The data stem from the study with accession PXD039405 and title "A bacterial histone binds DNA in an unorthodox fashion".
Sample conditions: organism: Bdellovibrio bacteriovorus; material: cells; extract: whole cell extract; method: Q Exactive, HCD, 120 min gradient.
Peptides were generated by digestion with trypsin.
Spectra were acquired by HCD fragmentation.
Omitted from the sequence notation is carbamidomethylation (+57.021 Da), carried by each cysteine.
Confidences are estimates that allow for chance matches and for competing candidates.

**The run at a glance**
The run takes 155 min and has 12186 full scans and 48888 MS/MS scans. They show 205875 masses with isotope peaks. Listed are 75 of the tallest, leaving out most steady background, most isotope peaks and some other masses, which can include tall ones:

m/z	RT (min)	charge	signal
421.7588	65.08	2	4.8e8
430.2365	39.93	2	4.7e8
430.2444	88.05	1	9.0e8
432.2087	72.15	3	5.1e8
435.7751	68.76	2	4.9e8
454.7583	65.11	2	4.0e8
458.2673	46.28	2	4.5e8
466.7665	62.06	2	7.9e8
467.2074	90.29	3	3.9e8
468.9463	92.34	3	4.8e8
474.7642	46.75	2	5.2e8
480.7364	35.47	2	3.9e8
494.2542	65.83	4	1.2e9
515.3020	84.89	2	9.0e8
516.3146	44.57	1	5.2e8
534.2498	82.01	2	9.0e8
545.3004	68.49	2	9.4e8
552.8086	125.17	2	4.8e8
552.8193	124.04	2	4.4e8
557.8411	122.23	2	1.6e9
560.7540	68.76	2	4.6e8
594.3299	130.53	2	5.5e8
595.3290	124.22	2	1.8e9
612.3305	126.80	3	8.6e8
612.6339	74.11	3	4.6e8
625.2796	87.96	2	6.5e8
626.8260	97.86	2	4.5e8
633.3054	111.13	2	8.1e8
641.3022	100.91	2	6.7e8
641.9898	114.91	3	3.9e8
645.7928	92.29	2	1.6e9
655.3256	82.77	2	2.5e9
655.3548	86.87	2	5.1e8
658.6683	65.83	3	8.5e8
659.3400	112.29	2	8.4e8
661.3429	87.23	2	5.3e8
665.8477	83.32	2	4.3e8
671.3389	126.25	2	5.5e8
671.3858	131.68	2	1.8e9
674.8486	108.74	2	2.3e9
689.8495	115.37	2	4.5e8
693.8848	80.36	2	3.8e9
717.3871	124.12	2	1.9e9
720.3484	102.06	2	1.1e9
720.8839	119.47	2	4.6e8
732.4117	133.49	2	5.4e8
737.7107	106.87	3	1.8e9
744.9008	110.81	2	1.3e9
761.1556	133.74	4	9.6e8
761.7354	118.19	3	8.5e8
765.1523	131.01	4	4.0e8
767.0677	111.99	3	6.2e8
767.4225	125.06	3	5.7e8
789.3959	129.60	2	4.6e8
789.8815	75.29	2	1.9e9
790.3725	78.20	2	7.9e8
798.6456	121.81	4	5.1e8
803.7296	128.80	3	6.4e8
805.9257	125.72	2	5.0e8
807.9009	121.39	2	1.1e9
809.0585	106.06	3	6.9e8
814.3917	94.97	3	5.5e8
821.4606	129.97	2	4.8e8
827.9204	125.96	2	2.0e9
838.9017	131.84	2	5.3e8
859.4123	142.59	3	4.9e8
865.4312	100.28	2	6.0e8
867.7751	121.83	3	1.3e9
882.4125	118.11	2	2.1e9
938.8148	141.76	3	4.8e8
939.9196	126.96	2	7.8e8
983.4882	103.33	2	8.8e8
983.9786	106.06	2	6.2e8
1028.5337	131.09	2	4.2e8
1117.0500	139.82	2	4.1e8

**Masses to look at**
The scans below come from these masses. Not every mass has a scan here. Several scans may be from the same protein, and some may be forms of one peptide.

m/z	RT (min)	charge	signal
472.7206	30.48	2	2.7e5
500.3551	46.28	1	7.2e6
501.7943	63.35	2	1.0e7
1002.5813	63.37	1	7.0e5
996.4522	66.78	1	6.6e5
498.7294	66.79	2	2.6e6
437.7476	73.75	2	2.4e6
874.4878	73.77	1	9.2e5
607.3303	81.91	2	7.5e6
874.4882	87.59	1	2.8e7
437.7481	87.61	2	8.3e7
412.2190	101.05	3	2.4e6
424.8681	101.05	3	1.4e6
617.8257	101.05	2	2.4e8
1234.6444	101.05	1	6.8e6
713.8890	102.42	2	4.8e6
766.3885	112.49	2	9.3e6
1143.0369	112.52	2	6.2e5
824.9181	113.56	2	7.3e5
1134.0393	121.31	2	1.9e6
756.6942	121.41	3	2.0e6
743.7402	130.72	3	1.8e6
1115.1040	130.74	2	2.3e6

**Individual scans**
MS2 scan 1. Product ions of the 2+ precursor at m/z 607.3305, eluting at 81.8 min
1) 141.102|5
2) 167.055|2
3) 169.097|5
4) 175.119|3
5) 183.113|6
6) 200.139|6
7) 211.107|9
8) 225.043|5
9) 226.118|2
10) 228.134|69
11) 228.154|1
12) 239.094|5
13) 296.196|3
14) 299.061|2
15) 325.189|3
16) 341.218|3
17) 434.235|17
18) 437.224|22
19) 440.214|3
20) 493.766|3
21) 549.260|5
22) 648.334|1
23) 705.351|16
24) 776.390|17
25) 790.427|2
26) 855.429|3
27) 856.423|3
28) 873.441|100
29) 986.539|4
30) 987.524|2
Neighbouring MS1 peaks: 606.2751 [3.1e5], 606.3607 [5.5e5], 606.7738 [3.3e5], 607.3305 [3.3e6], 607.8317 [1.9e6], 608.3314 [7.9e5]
Fragment ions: {"141.102": "int PA-CO", "169.097": "int PA", "175.119": "y1", "200.139": "a2", "211.107": "b2-NH3", "226.118": "int PAG", "228.134": "b2", "325.189": "int NIP", "341.218": "b3", "434.235": "y4", "437.224": "y9^2+", "440.214": "int PAGVD", "493.766": "y10^2+", "549.260": "y5", "648.334": "y6", "705.351": "y7", "776.390": "y8", "855.429": "y9-H2O", "856.423": "y9-NH3", "873.441": "y9"}
Matches: {"LNIPAGVDTGTR": "99%"}
From: Chaperone protein DnaJ (dnaJ, Q6MNG0)

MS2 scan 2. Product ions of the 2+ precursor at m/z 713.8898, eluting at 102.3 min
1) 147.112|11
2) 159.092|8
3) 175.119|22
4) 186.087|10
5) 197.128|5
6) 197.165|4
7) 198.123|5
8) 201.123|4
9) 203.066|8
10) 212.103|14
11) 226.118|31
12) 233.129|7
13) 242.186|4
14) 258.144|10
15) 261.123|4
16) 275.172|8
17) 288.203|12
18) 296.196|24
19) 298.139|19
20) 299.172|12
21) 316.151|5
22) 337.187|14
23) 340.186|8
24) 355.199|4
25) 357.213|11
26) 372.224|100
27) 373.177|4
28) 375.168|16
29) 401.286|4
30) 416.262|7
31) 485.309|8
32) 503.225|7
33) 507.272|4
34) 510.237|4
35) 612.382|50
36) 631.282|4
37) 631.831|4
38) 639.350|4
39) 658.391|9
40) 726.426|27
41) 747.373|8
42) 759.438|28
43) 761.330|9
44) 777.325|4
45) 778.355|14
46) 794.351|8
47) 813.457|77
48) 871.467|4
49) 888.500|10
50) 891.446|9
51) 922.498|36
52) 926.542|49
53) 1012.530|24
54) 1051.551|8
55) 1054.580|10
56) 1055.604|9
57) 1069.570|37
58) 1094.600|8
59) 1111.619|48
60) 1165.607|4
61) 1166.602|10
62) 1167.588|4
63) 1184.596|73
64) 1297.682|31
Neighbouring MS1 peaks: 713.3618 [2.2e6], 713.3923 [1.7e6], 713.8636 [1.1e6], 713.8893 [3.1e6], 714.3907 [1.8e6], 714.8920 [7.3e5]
Fragment ions: {"175.119": "y1", "203.066": "b2", "258.144": "int SIG", "288.203": "y2", "298.139": "b3-H2O", "299.172": "int IGQ", "316.151": "b3", "355.199": "y6-NH3^2+", "416.262": "y3", "612.382": "y5", "726.426": "y6", "813.457": "y7", "926.542": "y8", "1094.600": "y10-NH3", "1111.619": "y10"}
Matches: {"N(deam)SIGQLSNPVQIR": "90%"}
From: Large ribosomal subunit protein uL29 (rpmC, Q6MJ22)

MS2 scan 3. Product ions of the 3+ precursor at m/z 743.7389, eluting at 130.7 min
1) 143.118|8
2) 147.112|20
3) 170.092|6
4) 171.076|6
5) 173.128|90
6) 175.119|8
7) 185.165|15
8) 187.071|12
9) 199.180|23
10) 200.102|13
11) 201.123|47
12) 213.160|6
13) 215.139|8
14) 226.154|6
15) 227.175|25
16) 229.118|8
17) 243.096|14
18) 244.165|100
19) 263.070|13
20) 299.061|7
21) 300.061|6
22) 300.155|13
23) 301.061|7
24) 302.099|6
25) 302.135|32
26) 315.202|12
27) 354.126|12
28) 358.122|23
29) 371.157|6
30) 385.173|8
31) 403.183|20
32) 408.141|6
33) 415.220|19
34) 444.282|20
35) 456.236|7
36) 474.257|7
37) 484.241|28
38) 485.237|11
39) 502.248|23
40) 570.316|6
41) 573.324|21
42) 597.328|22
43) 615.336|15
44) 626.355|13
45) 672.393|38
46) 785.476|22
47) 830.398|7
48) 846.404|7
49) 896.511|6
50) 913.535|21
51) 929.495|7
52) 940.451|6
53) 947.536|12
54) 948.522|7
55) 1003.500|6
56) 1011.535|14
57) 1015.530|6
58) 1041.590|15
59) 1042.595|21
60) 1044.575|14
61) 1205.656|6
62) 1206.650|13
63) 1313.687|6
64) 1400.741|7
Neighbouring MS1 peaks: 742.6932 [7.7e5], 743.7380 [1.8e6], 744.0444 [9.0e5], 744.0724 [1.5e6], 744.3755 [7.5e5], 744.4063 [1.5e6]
Fragment ions: {"147.112": "y1", "173.128": "a2", "185.165": "int VI-CO", "199.180": "int II-CO", "200.102": "int AQ", "201.123": "b2", "213.160": "int VI", "215.139": "int IT", "226.154": "y2-H2O", "227.175": "int II", "229.118": "int VE", "244.165": "y2", "302.135": "int SDV", "385.173": "b4-H2O", "403.183": "b4", "415.220": "int ISDV", "444.282": "y4", "474.257": "a5", "484.241": "b5-H2O", "502.248": "b5", "573.324": "y5", "597.328": "b6-H2O", "615.336": "b6", "672.393": "y6", "785.476": "y7", "896.511": "y8-NH3", "913.535": "y8", "1041.590": "y9", "1400.741": "y13"}
Matches: {"SISDVIITSSNAQQIVESIPK": "99%"}
From: Quinolinate synthase (nadA, Q6MH28)

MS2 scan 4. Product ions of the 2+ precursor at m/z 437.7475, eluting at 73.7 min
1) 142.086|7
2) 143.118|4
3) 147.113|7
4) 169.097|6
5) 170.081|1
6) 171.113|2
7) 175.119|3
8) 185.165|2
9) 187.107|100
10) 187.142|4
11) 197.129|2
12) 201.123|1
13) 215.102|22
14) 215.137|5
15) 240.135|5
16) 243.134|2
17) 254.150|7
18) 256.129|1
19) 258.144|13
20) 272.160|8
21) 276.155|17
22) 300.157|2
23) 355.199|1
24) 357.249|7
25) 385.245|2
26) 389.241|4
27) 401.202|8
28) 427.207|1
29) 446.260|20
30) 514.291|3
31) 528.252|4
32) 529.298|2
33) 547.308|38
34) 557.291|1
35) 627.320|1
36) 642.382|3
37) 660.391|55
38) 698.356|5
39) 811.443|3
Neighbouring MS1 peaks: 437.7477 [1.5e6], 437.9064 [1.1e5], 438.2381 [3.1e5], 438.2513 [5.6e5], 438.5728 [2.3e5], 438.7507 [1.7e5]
Fragment ions: {"143.118": "int GI-CO", "147.113": "y1", "171.113": "int GI", "187.107": "a2", "187.142": "int IT-CO", "197.129": "int IT-H2O", "215.102": "b2", "215.137": "int IT", "243.134": "int IE", "254.150": "int ITG-H2O", "258.144": "y2-H2O", "272.160": "int ITG", "276.155": "y2", "300.157": "int GIE", "385.245": "int ITGI", "389.241": "y3", "401.202": "int TGIE", "446.260": "y4", "529.298": "y5-H2O", "547.308": "y5", "642.382": "y6-H2O", "660.391": "y6"}
Matches: {"DVITGIEK": "85%", "DVITGLEK": "10%"}
I/L variants: identical fragment masses.
From: Chaperone protein DnaJ (dnaJ, Q6MNG0)
Probably co-isolated: FPGTVIAVTHDR, 3+, precursor 438.24. Ions: y1 175.119, y3 427.207, y4 528.252, y5 627.320, y6 698.356, y7 811.443

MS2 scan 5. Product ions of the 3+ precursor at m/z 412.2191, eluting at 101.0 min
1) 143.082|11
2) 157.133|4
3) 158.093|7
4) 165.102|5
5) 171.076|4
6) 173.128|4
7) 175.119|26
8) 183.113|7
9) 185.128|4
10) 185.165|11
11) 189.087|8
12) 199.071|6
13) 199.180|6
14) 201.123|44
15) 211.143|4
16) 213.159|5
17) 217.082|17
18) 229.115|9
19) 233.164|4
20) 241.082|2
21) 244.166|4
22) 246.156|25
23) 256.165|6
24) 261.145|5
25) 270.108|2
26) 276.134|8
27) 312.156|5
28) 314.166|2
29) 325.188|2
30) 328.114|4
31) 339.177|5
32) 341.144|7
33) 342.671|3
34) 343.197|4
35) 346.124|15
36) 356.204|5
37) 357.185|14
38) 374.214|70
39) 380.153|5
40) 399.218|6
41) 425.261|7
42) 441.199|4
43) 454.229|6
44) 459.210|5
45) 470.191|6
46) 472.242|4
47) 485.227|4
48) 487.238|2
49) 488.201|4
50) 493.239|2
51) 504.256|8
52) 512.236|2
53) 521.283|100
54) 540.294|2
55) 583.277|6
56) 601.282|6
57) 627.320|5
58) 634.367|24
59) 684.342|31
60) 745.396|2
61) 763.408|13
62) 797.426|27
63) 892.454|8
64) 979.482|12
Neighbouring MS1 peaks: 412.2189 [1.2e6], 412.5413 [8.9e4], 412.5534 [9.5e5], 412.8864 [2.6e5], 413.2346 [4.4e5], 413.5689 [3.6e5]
Fragment ions: {"143.082": "b2", "157.133": "int AL-CO", "158.093": "y1-NH3", "173.128": "int LS-CO", "175.119": "y1", "183.113": "int LS-H2O", "185.128": "int AL", "189.087": "int SE-CO", "199.071": "int SE-H2O", "201.123": "int LS", "217.082": "int SE", "246.156": "y2", "256.165": "b3", "261.145": "y4^2+", "276.134": "int FQ", "325.188": "b4-H2O", "328.114": "int SEE-H2O", "343.197": "b4", "346.124": "int SEE", "356.204": "y3-H2O", "357.185": "y3-NH3", "374.214": "y3", "454.229": "b5-H2O", "459.210": "int LSEE", "472.242": "b5", "504.256": "y4-NH3", "521.283": "y4", "583.277": "b6-H2O", "601.282": "b6", "634.367": "y5", "745.396": "y6-H2O", "763.408": "y6", "892.454": "y7", "979.482": "y8"}
Matches: {"AALSEELFQAR": "99%"}
From: Large ribosomal subunit protein uL29 (rpmC, Q6MJ22)

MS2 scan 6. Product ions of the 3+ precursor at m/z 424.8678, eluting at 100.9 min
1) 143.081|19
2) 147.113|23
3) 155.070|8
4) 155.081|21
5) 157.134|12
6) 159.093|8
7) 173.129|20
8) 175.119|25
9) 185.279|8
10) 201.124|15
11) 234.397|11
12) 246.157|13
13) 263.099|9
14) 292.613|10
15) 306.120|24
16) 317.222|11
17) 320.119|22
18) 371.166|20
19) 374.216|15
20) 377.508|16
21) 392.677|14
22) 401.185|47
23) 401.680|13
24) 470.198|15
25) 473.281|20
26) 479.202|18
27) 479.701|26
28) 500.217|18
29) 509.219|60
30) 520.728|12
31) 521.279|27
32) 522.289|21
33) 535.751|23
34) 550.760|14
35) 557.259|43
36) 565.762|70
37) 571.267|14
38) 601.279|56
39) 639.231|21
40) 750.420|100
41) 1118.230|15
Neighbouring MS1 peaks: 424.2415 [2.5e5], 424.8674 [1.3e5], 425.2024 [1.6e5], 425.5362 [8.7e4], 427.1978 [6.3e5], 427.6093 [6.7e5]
Against scan 5, the neutral mass is about 37.95 Da heavier. Recurring here: scan 5's b2, y1, y2, y3 and y4. Shifted by that mass: that scan's b6 to 639.231.
Fragment ions: {"143.081": "b2", "175.119": "y1", "246.157": "y2", "374.216": "y3", "377.508": "y9^3+", "401.185": "y6^2+", "500.217": "y8-H2O^2+", "509.219": "y8^2+", "521.279": "y4", "565.762": "y9^2+", "601.279": "y10^2+", "639.231": "b6"}
Matches: {"AALSEELFQAR plus a calcium ion in place of two protons (+37.947 Da), site not determined": "90%"}
From: Large ribosomal subunit protein uL29 (rpmC, Q6MJ22)

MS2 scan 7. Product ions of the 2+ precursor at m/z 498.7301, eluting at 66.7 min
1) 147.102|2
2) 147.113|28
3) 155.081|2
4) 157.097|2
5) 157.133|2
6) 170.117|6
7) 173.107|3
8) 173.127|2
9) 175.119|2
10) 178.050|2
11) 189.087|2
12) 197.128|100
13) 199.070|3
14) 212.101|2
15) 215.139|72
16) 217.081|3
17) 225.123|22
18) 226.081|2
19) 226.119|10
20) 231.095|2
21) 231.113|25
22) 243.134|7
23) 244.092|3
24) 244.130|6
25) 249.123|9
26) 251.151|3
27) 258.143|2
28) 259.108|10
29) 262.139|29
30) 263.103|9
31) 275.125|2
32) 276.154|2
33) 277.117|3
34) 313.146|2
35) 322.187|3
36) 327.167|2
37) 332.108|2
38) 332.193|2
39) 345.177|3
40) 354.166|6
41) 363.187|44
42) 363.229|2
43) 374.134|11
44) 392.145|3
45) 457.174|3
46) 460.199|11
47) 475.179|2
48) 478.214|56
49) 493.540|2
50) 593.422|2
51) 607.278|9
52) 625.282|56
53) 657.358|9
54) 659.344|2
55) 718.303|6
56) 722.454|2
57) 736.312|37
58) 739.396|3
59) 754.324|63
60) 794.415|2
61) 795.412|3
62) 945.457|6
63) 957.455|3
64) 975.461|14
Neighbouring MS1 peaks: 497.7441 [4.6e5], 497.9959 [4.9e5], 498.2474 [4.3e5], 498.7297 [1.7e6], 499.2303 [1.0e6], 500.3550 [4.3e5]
Fragment ions: {"147.113": "y1", "189.087": "int DT-CO", "199.070": "int DT-H2O", "215.139": "a2", "217.081": "int DT", "225.123": "b2-H2O", "231.095": "y4-NH3^2+", "243.134": "b2", "244.130": "y2-H2O", "249.123": "int EF-CO", "259.108": "int EF-H2O", "262.139": "y2", "263.103": "int FD", "277.117": "int EF", "313.146": "y5^2+", "332.108": "int DTD", "345.177": "y3-H2O", "354.166": "b3-H2O", "363.187": "y3", "374.134": "int EFD-H2O", "392.145": "int EFD", "460.199": "y4-H2O", "478.214": "y4", "607.278": "y5-H2O", "625.282": "y5", "736.312": "y6-H2O", "754.324": "y6"}
Matches: {"EIEFDTDK": "99%"}
From: Chaperone protein DnaJ (dnaJ, Q6MNG0)

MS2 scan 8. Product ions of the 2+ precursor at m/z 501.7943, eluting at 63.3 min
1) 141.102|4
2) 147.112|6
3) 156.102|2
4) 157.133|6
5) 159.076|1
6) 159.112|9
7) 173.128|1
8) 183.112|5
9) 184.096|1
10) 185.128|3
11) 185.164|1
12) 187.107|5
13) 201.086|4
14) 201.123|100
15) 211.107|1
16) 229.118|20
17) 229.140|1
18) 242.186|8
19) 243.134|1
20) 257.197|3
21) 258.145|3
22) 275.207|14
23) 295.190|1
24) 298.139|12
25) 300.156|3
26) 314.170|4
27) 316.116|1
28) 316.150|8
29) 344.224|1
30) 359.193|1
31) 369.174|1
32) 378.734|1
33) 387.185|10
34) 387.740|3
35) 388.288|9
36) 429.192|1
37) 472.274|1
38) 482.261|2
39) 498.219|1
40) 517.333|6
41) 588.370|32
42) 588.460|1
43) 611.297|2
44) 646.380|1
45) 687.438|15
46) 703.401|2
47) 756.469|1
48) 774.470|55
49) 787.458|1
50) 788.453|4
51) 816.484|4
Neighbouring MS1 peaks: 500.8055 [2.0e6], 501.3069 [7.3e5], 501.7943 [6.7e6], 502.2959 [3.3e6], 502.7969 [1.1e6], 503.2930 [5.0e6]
Fragment ions: {"147.112": "y1", "159.112": "int SV-CO", "187.107": "int SV", "201.086": "int AE", "201.123": "a2", "211.107": "b2-H2O", "229.118": "b2", "242.186": "int LK", "243.134": "int EL", "257.197": "y2-H2O", "258.145": "int SVA", "275.207": "y2", "298.139": "b3-H2O", "300.156": "int VAE", "314.170": "int AEL", "316.150": "b3", "344.224": "y6^2+", "378.734": "y7-H2O^2+", "387.185": "int SVAE", "387.740": "y7^2+", "388.288": "y3", "517.333": "y4", "588.370": "y5", "687.438": "y6", "774.470": "y7"}
Matches: {"DLSVAELKK": "99%"}
From: Large ribosomal subunit protein uL29 (rpmC, Q6MJ22)

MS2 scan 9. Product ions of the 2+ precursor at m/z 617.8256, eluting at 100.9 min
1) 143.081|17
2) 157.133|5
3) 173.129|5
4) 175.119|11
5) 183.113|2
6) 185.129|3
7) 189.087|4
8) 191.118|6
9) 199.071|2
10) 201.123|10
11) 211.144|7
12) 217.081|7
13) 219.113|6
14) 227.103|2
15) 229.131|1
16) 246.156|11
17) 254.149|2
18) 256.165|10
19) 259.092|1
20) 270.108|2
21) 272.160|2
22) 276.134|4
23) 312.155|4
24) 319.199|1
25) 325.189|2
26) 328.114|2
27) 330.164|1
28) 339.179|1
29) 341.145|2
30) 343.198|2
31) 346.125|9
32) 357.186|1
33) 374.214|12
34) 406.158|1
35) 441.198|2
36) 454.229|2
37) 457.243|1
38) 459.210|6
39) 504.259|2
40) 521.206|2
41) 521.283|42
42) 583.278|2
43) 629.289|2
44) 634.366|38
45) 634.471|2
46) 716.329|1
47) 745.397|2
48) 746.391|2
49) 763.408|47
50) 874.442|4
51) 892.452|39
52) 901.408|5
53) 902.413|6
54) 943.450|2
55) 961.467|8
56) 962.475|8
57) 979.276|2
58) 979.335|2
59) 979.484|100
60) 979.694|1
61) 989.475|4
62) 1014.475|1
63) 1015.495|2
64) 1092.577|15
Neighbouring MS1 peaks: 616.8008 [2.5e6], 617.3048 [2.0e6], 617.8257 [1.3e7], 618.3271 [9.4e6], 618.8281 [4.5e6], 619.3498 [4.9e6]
Same neutral mass as scan 5, in a different charge state and at about the same time. Recurring here: scan 5's y1, y2, y3, y4, y5, y6, y7 and y8.
Fragment ions: {"143.081": "b2", "157.133": "int AL-CO", "173.129": "int LS-CO", "175.119": "y1", "183.113": "int LS-H2O", "185.129": "int AL", "189.087": "int SE-CO", "199.071": "int SE-H2O", "201.123": "int LS", "217.081": "int SE", "229.131": "y2-NH3", "246.156": "y2", "254.149": "int ALS-H2O", "256.165": "b3", "259.092": "int EE", "272.160": "int ALS", "276.134": "int FQ", "312.155": "int LSE-H2O", "325.189": "b4-H2O", "328.114": "int SEE-H2O", "330.164": "int LSE", "343.198": "b4", "346.125": "int SEE", "357.186": "y3-NH3", "374.214": "y3", "454.229": "b5-H2O", "459.210": "int LSEE", "504.259": "y4-NH3", "521.283": "y4", "583.278": "b6-H2O", "634.366": "y5", "745.397": "y6-H2O", "763.408": "y6", "874.442": "y7-H2O", "892.452": "y7", "961.467": "y8-H2O", "962.475": "y8-H2O 13C", "979.484": "y8", "1092.577": "y9"}
Matches: {"AALSEELFQAR": "99%"}
From: Large ribosomal subunit protein uL29 (rpmC, Q6MJ22)

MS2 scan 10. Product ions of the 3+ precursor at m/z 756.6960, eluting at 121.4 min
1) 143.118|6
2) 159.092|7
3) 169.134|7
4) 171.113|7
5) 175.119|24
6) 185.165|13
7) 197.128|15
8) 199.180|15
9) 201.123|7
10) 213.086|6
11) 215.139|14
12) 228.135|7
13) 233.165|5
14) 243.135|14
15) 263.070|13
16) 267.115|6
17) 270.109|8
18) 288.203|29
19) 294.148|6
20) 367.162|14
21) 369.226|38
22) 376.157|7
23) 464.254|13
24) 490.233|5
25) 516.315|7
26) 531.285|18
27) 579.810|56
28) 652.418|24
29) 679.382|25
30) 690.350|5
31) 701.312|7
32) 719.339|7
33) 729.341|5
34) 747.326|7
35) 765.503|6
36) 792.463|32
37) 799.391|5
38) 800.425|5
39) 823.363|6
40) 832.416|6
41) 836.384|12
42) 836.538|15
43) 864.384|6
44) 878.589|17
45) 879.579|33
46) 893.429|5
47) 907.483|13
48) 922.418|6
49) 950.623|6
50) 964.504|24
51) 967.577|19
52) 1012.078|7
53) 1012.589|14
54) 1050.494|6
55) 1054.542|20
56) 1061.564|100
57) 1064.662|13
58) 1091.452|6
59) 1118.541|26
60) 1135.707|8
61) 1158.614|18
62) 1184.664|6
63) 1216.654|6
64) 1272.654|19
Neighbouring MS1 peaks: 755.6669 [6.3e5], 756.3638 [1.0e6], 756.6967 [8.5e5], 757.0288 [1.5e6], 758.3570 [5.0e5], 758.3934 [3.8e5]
Fragment ions: {"143.118": "a2", "171.113": "b2", "175.119": "y1", "215.139": "int EI-CO", "243.135": "int EI", "270.109": "int PGD", "288.203": "y2", "367.162": "int PPGD", "516.315": "y4", "531.285": "y9^2+", "579.810": "y10^2+", "679.382": "y5", "701.312": "b8", "792.463": "y6", "836.384": "a9", "864.384": "b9", "907.483": "y7", "964.504": "y8", "1061.564": "y9", "1091.452": "b12-H2O", "1158.614": "y10", "1272.654": "y12"}
Matches: {"VATEGEGGYMGGPPGDLYVEIR at M+1": "99%"}
From: Chaperone protein DnaJ (dnaJ, Q6MNG0)

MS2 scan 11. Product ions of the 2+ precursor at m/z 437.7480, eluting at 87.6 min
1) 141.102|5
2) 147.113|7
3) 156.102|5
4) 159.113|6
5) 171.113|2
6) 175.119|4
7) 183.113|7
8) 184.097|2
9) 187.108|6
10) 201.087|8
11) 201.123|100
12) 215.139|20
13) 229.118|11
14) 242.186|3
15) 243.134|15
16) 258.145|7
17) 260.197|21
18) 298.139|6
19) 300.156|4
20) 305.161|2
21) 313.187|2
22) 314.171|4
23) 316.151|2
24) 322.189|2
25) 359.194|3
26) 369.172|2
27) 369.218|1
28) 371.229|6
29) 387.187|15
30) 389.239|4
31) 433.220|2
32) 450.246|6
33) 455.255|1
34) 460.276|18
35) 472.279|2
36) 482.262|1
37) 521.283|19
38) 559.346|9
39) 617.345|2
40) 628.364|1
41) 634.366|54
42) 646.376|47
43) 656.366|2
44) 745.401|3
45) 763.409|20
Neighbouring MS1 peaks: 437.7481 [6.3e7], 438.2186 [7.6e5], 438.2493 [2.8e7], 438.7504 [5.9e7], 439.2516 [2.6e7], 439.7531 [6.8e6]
Relative to scan 8, the neutral mass is about 128.09 Da lighter. The peaks in common include scan 8's b2, b3 and y1. Shifted by that mass: scan 8's y3 to 260.197 (y2 here), y4 to 389.239 (y3 here), y5 to 460.276 (y4 here), y6 to 559.346 (y5 here), y7 to 646.376 (y6 here).
Fragment ions: {"147.113": "y1", "159.113": "int SV-CO", "171.113": "int VA", "187.108": "int SV", "201.087": "int AE", "201.123": "a2", "215.139": "int EL-CO", "229.118": "b2", "242.186": "y2-H2O", "243.134": "int EL", "258.145": "int SVA", "260.197": "y2", "298.139": "b3-H2O", "300.156": "int VAE", "314.171": "int AEL", "316.151": "b3", "371.229": "y3-H2O", "387.187": "int SVAE", "389.239": "y3", "460.276": "y4", "559.346": "y5", "628.364": "y6-H2O", "646.376": "y6"}
Matches: {"DLSVAELK": "99%"}
From: Large ribosomal subunit protein uL29 (rpmC, Q6MJ22)

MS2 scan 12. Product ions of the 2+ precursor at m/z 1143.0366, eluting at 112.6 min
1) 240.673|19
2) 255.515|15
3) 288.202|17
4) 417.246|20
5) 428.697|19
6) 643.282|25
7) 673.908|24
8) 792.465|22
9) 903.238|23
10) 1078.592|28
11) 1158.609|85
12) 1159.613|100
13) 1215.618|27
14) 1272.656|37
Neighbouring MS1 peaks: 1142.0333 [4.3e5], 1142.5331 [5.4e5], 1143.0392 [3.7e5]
Fragment ions: {"288.202": "y2", "417.246": "y3", "792.465": "y6", "1158.609": "y10", "1159.613": "y10 13C", "1215.618": "y11", "1272.656": "y12"}
Matches: {"VATEGEGGYM(ox)GGPPGDLYVEIR at M+2": "90%"}
From: Chaperone protein DnaJ (dnaJ, Q6MNG0)

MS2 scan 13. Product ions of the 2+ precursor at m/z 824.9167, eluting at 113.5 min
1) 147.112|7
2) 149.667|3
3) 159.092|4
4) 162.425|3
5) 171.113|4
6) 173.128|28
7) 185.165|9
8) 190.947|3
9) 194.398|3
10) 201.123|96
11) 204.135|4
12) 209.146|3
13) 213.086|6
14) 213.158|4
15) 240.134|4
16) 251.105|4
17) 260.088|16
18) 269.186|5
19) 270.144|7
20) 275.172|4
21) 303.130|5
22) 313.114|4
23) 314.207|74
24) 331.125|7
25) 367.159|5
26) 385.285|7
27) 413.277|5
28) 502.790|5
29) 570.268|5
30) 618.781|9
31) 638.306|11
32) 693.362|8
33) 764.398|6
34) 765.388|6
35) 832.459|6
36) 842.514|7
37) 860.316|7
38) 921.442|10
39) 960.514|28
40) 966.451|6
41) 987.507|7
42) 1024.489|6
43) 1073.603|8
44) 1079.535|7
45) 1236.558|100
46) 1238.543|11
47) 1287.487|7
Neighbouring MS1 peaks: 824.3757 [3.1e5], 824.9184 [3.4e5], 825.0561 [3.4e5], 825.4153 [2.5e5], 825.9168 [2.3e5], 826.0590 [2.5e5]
Fragment ions: {"147.112": "y1", "173.128": "a2", "185.165": "int VL-CO", "201.123": "b2", "213.086": "int PD", "213.158": "int VL", "314.207": "b3", "413.277": "b4", "570.268": "y10^2+", "618.781": "y11^2+", "693.362": "y6", "764.398": "y7", "765.388": "y14-H2O^2+", "1024.489": "y9", "1236.558": "y11"}
Matches: {"TVLVPDMEASCSLVK": "99%"}
From: Quinolinate synthase (nadA, Q6MH28)

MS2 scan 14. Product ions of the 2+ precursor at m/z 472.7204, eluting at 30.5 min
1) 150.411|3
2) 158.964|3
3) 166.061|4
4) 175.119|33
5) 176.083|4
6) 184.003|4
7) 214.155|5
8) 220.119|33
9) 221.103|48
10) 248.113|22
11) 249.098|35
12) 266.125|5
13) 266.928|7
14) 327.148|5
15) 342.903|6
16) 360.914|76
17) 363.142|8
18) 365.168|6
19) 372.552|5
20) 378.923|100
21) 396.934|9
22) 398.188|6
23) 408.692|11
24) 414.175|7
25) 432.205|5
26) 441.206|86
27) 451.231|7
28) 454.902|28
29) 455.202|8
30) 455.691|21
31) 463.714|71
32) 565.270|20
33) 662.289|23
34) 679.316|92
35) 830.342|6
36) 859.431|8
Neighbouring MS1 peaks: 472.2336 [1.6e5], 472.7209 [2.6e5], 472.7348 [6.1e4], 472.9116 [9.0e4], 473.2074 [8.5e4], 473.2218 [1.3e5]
Fragment ions: {"175.119": "y1", "248.113": "b2-H2O", "249.098": "b2-NH3", "266.125": "b2", "363.142": "b3-NH3", "408.692": "y6^2+", "451.231": "y3", "463.714": "p-H2O^2+", "565.270": "y4", "662.289": "y5-NH3", "679.316": "y5"}
Matches: {"QHNNFER": "99%"}
From: Chaperone protein DnaJ (dnaJ, Q6MNG0)

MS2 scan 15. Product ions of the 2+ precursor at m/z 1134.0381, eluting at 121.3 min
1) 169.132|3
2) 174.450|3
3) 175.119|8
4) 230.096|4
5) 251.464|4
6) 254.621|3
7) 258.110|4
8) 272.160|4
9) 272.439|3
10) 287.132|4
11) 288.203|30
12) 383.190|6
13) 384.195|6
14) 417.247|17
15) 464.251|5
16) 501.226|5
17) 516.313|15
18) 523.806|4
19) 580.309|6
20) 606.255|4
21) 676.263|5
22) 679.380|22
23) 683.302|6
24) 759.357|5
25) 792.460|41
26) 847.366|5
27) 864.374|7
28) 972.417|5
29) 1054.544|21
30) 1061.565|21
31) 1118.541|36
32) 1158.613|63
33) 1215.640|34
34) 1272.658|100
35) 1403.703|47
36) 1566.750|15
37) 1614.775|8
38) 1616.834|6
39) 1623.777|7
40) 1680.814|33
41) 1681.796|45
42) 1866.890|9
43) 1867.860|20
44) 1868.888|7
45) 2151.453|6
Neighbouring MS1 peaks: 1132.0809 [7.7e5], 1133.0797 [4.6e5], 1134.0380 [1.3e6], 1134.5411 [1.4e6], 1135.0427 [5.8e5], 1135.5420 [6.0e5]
Fragment ions: {"175.119": "y1", "272.160": "b3", "288.203": "y2", "383.190": "b4-H2O", "417.247": "y3", "516.313": "y4", "679.380": "y5", "683.302": "b8-H2O", "792.460": "y6", "864.374": "b9", "1061.565": "y9", "1158.613": "y10", "1215.640": "y11", "1272.658": "y12", "1403.703": "y13", "1566.750": "y14", "1623.777": "y15", "1680.814": "y16", "1866.890": "y18"}
Matches: {"VATEGEGGYMGGPPGDLYVEIR": "99%"}
From: Chaperone protein DnaJ (dnaJ, Q6MNG0)

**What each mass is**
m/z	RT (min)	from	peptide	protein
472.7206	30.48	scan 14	QHNNFER	dnaJ
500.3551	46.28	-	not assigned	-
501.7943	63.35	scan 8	DLSVAELKK	rpmC
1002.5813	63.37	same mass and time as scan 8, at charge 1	DLSVAELKK	rpmC
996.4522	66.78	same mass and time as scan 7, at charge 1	EIEFDTDK	dnaJ
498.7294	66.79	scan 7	EIEFDTDK	dnaJ
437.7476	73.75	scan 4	DVITGIEK	dnaJ
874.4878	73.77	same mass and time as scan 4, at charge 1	DVITGIEK	dnaJ
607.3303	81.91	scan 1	LNIPAGVDTGTR	dnaJ
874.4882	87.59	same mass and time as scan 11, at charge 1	DLSVAELK	rpmC
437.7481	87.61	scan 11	DLSVAELK	rpmC
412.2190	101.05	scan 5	AALSEELFQAR	rpmC
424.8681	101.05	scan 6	AALSEELFQAR with a calcium ion in place of two protons (+37.947 Da); the site is not settled	rpmC
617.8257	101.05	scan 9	AALSEELFQAR	rpmC
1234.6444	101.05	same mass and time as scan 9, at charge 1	AALSEELFQAR	rpmC
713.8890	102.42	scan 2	N(deam)SIGQLSNPVQIR	rpmC
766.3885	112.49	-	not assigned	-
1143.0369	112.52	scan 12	VATEGEGGYM(ox)GGPPGDLYVEIR at M+2	dnaJ
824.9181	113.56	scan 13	TVLVPDMEASCSLVK	nadA
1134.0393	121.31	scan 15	VATEGEGGYMGGPPGDLYVEIR	dnaJ
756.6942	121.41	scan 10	VATEGEGGYMGGPPGDLYVEIR at M+1	dnaJ
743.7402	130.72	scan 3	SISDVIITSSNAQQIVESIPK	nadA
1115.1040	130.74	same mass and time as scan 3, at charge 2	SISDVIITSSNAQQIVESIPK	nadA

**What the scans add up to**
- Scans 1, 4, 7, 10, 12, 14 and 15: 5 peptides of Chaperone protein DnaJ (dnaJ, Q6MNG0). These scans cover residues 135-150, 222-233, 236-257 and 260-266 of its 371 residues.
- Scans 2, 5, 6, 8, 9 and 11: 4 peptides of Large ribosomal subunit protein uL29 (rpmC, Q6MJ22). These scans cover residues 8-16, 19-29 and 32-44 of its 63 residues.
- Scans 3 and 13: 2 peptides of Quinolinate synthase (nadA, Q6MH28). These scans cover residues 75-89 and 120-140 of its 321 residues.